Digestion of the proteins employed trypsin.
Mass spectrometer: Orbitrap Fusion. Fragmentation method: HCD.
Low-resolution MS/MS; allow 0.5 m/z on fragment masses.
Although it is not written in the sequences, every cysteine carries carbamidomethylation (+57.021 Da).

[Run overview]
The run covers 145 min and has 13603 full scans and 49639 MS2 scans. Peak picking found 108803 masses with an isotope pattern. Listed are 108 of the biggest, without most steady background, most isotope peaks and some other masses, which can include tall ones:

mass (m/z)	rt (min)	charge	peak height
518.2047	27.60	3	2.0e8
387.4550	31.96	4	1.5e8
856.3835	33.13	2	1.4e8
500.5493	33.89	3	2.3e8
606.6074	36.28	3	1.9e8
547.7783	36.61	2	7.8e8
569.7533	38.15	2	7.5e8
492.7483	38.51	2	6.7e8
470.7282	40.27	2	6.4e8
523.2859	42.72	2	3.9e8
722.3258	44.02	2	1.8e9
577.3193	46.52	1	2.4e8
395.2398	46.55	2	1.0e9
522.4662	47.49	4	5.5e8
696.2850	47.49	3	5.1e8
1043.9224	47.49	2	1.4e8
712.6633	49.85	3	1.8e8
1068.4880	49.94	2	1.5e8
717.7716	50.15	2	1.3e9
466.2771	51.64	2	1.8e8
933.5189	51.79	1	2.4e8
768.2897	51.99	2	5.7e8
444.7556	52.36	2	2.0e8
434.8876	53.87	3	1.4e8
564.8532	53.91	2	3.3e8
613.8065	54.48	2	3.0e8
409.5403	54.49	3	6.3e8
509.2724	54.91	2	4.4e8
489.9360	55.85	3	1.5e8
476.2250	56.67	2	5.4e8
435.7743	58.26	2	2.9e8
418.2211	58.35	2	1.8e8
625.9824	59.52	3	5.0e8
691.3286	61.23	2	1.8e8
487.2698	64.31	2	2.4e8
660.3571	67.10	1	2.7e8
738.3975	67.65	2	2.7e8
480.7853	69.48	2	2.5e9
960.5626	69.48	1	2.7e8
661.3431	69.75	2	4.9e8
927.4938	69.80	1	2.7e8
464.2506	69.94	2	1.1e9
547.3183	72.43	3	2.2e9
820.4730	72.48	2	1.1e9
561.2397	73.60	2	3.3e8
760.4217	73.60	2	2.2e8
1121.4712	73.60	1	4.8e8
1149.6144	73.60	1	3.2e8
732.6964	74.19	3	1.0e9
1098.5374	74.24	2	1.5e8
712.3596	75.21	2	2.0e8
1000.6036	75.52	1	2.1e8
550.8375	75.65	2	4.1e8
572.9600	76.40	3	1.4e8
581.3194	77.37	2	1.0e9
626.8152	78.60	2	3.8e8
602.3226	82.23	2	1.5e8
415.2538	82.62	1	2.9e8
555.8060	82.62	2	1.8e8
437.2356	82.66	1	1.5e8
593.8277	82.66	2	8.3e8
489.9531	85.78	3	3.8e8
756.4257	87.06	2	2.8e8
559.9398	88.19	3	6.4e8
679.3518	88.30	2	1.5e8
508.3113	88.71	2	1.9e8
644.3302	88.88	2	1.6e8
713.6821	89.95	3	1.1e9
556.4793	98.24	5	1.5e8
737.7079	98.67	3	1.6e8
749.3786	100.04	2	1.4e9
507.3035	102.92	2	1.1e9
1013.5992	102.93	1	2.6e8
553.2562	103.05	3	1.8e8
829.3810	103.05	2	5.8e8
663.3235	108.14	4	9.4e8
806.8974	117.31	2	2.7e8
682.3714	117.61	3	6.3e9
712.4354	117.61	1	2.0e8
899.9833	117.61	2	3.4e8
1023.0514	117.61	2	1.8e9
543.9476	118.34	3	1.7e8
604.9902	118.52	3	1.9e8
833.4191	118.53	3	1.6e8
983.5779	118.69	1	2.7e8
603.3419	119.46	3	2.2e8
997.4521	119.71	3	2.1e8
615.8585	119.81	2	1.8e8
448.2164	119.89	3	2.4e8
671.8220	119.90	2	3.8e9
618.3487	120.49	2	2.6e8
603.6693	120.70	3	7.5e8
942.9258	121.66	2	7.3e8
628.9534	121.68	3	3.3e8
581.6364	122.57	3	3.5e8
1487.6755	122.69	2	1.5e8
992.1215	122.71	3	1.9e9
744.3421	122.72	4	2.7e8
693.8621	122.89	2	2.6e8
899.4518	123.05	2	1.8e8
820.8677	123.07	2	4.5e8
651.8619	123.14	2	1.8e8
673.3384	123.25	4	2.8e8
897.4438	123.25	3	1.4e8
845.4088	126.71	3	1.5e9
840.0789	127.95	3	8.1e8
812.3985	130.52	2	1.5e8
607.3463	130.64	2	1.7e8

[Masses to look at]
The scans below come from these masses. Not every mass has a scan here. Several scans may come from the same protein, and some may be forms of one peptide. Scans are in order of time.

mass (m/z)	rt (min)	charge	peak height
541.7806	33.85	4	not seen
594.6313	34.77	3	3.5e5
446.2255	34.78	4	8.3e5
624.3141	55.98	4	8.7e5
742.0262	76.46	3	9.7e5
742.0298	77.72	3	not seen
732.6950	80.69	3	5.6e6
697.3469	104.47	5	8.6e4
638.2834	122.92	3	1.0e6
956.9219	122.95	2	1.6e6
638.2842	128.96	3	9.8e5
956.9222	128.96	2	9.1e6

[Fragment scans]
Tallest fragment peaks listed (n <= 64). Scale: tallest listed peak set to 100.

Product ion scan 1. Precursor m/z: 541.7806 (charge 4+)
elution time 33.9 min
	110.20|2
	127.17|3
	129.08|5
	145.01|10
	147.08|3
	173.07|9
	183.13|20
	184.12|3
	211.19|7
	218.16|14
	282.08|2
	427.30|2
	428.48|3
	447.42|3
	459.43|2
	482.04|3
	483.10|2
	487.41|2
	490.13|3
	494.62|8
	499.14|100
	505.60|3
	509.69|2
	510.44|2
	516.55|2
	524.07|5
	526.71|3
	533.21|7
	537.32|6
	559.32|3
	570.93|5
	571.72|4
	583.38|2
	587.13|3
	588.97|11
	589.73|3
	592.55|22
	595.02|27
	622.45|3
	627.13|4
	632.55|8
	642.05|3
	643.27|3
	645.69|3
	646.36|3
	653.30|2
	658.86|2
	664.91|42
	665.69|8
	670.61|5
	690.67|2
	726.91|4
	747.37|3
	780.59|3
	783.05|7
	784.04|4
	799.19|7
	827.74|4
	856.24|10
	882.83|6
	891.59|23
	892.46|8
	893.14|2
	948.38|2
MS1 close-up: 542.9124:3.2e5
Peptide call: ATPIANGSLGHDIHHPRGDAK
Assignment confidence: 0.99
Not ruled out: none in contention
Fragment matches: 129.08 = y1-H2O+, 145.01 = a2+, 147.08 = y1+, 173.07 = b2+, 218.16 = y2+, 510.44 = b11++, 588.97 = y17-H2O+++ or y17-NH3+++, 592.55 = b17+++, 595.02 = y17+++, 632.55 = y18+++, 642.05 = y11++, 664.91 = y19+++, 726.91 = y13++, 780.59 = y7+, 856.24 = y16++, 891.59 = y17++

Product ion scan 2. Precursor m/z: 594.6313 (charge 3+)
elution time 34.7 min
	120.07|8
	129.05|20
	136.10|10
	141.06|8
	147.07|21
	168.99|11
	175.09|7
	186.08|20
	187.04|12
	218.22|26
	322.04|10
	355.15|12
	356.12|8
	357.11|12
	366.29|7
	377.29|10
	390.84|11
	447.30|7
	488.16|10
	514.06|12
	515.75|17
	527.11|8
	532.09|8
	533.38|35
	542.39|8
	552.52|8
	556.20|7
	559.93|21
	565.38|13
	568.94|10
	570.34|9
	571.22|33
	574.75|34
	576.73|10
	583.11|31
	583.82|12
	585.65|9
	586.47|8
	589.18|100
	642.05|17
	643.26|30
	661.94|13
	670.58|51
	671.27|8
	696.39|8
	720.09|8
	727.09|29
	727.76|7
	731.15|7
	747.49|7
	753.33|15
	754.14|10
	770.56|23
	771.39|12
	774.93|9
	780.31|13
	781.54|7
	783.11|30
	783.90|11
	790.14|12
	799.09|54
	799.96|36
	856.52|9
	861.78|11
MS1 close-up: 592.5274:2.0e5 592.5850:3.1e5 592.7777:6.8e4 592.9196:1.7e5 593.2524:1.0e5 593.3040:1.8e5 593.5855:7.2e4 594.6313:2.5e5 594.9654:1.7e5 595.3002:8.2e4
Compared with scan 1, the neutral mass is about 382.22 Da lighter. Recurring here: scan 1's y1+, y2+, y7+, y11++ and y13++.
Peptide call: ANGSLGHDIHHPRGDAK
Assignment confidence: 0.99
Not ruled out: none in contention
Fragment matches: 129.05 = y1-H2O+, 147.07 = y1+, 168.99 = b2-NH3+, 186.08 = b2+, 218.22 = y2+, 390.84 = y7++, 447.30 = y12+++, 514.06 = y14+++, 515.75 = y9++, 533.38 = y15+++, 570.34 = b11++, 571.22 = y16+++, 642.05 = y11++, 643.26 = y6+, 670.58 = y12++, 727.09 = y13++, 770.56 = y14++, 780.31 = y7+, 783.11 = b15++, 799.09 = y15++

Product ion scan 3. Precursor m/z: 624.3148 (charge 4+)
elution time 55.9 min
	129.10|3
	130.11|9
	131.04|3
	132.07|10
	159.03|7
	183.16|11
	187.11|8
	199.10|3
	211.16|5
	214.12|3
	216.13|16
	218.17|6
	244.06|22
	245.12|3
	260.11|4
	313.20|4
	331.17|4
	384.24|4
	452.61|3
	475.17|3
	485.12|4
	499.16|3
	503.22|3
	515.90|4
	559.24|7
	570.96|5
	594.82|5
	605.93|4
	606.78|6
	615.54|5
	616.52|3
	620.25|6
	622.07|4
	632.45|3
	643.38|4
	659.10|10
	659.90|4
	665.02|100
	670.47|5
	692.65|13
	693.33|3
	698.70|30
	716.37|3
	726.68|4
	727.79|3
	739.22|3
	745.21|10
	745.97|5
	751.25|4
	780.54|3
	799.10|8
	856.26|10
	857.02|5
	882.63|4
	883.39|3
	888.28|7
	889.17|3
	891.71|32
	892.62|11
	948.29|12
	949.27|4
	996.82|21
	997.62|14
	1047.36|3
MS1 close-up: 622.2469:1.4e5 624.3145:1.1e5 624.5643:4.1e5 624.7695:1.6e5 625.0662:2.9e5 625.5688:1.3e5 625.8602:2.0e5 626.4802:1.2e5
Against scan 1, the neutral mass is about 330.14 Da heavier. Recurring here: that scan's y2+, y16++, y17++ and y19+++. Shifted by that mass: scan 1's b2+ to 503.22 (b5+ here).
Peptide call: GWSATPIANGSLGHDIHHPRGDAK
Assignment confidence: 0.99
Not ruled out: none in contention
Fragment matches: 129.10 = y1-H2O+, 130.11 = y1-NH3+, 159.03 = W immonium, 216.13 = a2+, 218.17 = y2+, 244.06 = b2+, 331.17 = b3+, 384.24 = b4-H2O+, 503.22 = b5+, 606.78 = b13++, 643.38 = y6+, 665.02 = y19+++, 670.47 = y12++, 698.70 = y20+++, 745.21 = y22-H2O+++, 799.10 = y15++, 856.26 = y16++, 891.71 = y17++, 948.29 = y18++, 996.82 = y19++

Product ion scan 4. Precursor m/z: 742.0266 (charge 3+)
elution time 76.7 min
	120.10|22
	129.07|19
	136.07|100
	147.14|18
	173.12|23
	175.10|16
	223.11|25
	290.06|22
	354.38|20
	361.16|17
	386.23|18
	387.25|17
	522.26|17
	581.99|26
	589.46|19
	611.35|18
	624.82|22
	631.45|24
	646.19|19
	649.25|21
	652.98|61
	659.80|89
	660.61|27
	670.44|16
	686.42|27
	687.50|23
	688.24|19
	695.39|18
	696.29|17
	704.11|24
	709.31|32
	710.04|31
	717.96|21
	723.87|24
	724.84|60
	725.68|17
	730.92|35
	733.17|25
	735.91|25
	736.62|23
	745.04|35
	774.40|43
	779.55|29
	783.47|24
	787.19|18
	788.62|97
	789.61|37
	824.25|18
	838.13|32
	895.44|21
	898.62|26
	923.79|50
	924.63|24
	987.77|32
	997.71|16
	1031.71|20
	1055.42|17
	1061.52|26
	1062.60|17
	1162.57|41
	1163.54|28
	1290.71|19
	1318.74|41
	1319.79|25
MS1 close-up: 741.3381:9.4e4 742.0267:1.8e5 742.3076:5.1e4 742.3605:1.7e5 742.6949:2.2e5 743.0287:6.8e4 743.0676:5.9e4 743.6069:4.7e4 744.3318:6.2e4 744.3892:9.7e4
Peptide call: YSQGNVSAVGVTYDGHT(fo)ALTR
Assignment confidence: 0.45
Not ruled out: YSQGNVSAVGVTYDGHTALT(fo)R, 0.40
Too few site-determining ions to place the modification firmly.
Fragment matches (first sequence): 136.07 = Y immonium, 175.10 = y1+, 223.11 = a2+, 361.16 = b3-H2O+, 581.99 = y10++, 589.46 = y5+, 631.45 = y11++, 649.25 = b6+, 659.80 = y12++, 709.31 = y13++, 745.04 = y14++, 783.47 = y7+, 788.62 = y15++, 838.13 = y16++, 895.44 = y17++, 898.62 = y8+, 923.79 = y18++, 987.77 = y19++, 1061.52 = y9+, 1162.57 = y10+, 1318.74 = y12+, 1319.79 = y12+ isotope

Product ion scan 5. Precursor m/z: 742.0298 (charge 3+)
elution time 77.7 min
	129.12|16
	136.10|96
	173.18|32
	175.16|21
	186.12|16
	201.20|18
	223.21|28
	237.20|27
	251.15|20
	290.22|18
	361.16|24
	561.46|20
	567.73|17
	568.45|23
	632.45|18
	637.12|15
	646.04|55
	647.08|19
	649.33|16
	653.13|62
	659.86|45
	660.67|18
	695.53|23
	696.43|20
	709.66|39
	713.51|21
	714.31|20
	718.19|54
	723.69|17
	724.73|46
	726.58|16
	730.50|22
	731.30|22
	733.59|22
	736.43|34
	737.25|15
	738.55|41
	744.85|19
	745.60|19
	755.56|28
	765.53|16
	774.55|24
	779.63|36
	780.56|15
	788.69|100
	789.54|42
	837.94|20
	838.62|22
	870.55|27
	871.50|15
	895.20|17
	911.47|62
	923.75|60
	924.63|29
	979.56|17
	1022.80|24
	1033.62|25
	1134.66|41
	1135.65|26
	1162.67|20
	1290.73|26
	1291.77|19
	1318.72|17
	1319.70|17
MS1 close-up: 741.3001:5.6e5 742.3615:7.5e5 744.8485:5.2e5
Peptide call: YSQGNVS(fo)AVGVTYDGHTALTR
Assignment confidence: 0.40
Not ruled out: YSQGNVSAVGVT(fo)YDGHTALTR, 0.15
Too few site-determining ions to place the modification firmly.
Fragment matches (first sequence): 136.10 = Y immonium, 175.16 = y1+, 223.21 = a2+, 251.15 = b2+, 361.16 = b3-H2O+, 561.46 = y5+, 567.73 = y10++, 632.45 = b6-NH3+, 646.04 = y12++, 649.33 = b6+, 695.53 = y13++, 726.58 = b14-H2O++, 736.43 = precursor-H2O+++, 755.56 = y7+, 779.63 = y15-H2O++, 788.69 = y15++, 837.94 = y16++, 870.55 = y8+, 871.50 = y8+ isotope, 895.20 = y17++, 923.75 = y18++, 1033.62 = y9+, 1134.66 = y10+, 1135.65 = y10+ isotope, 1290.73 = y12+, 1291.77 = y12+ isotope

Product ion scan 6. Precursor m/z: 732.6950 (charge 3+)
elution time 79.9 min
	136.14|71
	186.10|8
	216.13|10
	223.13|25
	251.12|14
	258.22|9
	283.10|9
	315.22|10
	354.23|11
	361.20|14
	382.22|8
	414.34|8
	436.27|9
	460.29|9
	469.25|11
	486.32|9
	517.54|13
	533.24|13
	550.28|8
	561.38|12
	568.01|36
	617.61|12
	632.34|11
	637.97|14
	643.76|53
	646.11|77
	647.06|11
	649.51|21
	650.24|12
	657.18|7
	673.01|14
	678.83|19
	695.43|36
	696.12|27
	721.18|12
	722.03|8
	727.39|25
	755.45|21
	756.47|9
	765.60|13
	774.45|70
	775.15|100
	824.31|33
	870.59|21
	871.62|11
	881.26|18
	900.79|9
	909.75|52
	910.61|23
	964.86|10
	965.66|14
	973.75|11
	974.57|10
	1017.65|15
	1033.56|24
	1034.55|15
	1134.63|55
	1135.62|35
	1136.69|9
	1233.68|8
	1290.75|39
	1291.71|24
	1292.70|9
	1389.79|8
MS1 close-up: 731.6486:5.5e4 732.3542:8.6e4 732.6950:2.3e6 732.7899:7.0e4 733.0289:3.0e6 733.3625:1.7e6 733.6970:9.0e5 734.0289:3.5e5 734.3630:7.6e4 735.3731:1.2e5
Peptide call: YSQGNVSAVGVTYDGHTALTR
Assignment confidence: 0.99
Not ruled out: none in contention
Fragment matches: 136.14 = Y immonium, 223.13 = a2+, 251.12 = b2+, 258.22 = y2-H2O+, 361.20 = b3-H2O+, 436.27 = b4+, 460.29 = y4+, 517.54 = y9++, 533.24 = b5-NH3+, 550.28 = b5+, 561.38 = y5+, 568.01 = y10++, 617.61 = y11++, 632.34 = b6-NH3+, 646.11 = y12++, 649.51 = b6+ or y19+++, 695.43 = y13++, 755.45 = y7+, 756.47 = y7+ isotope, 765.60 = y15-H2O++, 774.45 = y15++, 824.31 = y16++, 870.59 = y8+, 871.62 = y8+ isotope, 881.26 = y17++, 909.75 = y18++, 973.75 = y19++, 1033.56 = y9+, 1034.55 = y9+ isotope, 1134.63 = y10+, 1135.62 = y10+ isotope, 1233.68 = y11+, 1290.75 = y12+, 1291.71 = y12+ isotope, 1389.79 = y13+

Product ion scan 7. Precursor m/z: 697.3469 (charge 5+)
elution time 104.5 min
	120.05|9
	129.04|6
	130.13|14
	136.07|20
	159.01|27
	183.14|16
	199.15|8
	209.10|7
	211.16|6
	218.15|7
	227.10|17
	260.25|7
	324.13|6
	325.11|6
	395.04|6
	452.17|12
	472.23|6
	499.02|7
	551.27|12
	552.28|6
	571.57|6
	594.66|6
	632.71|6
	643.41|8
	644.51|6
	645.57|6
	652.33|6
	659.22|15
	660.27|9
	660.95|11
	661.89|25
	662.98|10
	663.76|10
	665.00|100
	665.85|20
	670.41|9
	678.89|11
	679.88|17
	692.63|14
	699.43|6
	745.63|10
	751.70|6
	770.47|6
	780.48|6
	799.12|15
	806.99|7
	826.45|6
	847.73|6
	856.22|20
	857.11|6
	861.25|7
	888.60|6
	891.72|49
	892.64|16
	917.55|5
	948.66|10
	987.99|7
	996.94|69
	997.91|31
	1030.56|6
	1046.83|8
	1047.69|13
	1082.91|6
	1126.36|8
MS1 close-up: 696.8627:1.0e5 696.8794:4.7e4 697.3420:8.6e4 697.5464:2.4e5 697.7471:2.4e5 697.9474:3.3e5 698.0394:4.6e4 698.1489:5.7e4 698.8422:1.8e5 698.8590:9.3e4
Compared with scan 3, the neutral mass is about 988.47 Da heavier. Shared peaks include scan 3's y2+, y6+, y15++, y16++, y17++, y19++ and y19+++.
Peptide call: (fo)-TPPAGVFYQGWSATPIANGSLGHDIHHPRGDAK
Assignment confidence: 0.90
Not ruled out: none in contention
Fragment matches: 120.05 = F immonium, 129.04 = y1-H2O+, 130.13 = b1+, 136.07 = Y immonium, 159.01 = W immonium, 199.15 = a2+, 209.10 = b2-H2O+, 218.15 = y2+, 227.10 = b2+, 324.13 = b3+, 395.04 = b4+, 452.17 = b5+, 551.27 = b6+, 643.41 = y6+, 665.00 = y19+++, 670.41 = y12++ or a7+, 770.47 = y14++, 780.48 = y7+, 799.12 = y15++, 856.22 = y16++, 861.25 = b8+, 891.72 = y17++, 917.55 = y8+, 996.94 = y19++, 1030.56 = y9+, 1126.36 = y22++

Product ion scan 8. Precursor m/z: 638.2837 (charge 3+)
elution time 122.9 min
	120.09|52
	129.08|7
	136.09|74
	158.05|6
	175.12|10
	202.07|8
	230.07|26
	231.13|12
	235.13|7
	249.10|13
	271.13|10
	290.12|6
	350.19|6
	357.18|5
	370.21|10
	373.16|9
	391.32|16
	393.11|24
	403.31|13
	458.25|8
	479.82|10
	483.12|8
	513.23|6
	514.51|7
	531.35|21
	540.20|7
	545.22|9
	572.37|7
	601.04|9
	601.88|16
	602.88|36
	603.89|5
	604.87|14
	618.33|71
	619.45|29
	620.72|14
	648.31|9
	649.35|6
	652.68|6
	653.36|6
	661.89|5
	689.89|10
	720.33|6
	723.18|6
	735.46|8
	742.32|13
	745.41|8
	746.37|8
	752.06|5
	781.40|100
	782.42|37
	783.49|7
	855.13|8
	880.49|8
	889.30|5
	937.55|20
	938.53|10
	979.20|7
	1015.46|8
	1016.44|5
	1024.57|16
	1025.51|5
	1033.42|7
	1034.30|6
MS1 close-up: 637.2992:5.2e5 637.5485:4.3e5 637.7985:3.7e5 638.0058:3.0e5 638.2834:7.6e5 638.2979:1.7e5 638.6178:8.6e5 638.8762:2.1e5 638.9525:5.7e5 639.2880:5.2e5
Peptide call: NDYFSDFSGVYSQIS(fo)R
Assignment confidence: 0.90
Not ruled out: none in contention
Fragment matches: 120.09 = F immonium, 136.09 = Y immonium, 175.12 = y1+, 230.07 = b2+, 290.12 = y2+, 391.32 = y6++, 393.11 = b3+, 403.31 = y3+, 479.82 = b8-H2O++, 531.35 = y4+, 540.20 = b4+, 618.33 = y5+, 619.45 = y5+ isotope, 648.31 = b11++, 742.32 = b6+, 781.40 = y6+, 782.42 = y6+ isotope, 880.49 = y7+, 889.30 = b7+, 937.55 = y8+, 938.53 = y8+ isotope, 1015.46 = b9-H2O+, 1024.57 = y9+, 1025.51 = y9+ isotope, 1033.42 = b9+, 1034.30 = b9+ isotope

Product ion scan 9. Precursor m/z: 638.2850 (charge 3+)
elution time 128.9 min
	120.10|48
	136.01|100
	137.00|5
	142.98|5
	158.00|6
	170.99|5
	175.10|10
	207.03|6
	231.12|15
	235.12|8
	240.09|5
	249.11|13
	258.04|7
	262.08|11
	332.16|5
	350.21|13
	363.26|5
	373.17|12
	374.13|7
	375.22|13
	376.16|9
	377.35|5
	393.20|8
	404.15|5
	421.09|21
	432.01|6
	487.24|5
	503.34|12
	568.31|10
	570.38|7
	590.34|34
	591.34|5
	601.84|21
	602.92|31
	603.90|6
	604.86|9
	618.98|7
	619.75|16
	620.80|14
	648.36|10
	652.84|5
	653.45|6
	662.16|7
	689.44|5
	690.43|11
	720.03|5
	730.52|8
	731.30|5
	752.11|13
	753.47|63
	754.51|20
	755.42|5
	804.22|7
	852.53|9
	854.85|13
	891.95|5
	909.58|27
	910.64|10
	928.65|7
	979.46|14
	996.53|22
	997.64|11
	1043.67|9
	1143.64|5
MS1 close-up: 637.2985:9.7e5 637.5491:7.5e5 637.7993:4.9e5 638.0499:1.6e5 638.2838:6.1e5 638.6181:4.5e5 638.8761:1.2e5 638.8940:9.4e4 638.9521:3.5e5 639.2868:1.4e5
Peptide call: (fo)-NDYFSDFSGVYSQISR
Assignment confidence: 0.85
Not ruled out: none in contention
Fragment matches: 120.10 = F immonium, 136.01 = Y immonium, 142.98 = b1+, 175.10 = y1+, 240.09 = b2-H2O+, 258.04 = b2+, 262.08 = y2+, 375.22 = y3+, 393.20 = a3+, 404.15 = b3-NH3+, 421.09 = b3+, 503.34 = y4+, 568.31 = b4+, 590.34 = y5+, 591.34 = y5+ isotope, 653.45 = b11-H2O++, 753.47 = y6+, 754.51 = y6+ isotope, 852.53 = y7+, 909.58 = y8+, 910.64 = y8+ isotope, 979.46 = y9-NH3+, 996.53 = y9+, 997.64 = y9+ isotope, 1143.64 = y10+

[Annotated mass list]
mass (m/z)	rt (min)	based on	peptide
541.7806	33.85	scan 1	ATPIANGSLGHDIHHPRGDAK
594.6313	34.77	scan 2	ANGSLGHDIHHPRGDAK
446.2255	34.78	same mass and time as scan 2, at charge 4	ANGSLGHDIHHPRGDAK
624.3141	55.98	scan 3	GWSATPIANGSLGHDIHHPRGDAK
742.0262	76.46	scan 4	YSQGNVSAVGVTYDGHT(fo)ALTR (site uncertain)
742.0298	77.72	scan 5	YSQGNVS(fo)AVGVTYDGHTALTR (only a guess)
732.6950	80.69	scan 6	YSQGNVSAVGVTYDGHTALTR
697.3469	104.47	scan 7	(fo)-TPPAGVFYQGWSATPIANGSLGHDIHHPRGDAK
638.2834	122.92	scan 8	NDYFSDFSGVYSQIS(fo)R
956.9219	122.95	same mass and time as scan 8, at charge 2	NDYFSDFSGVYSQIS(fo)R
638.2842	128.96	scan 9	(fo)-NDYFSDFSGVYSQISR
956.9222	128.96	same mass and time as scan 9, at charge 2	(fo)-NDYFSDFSGVYSQISR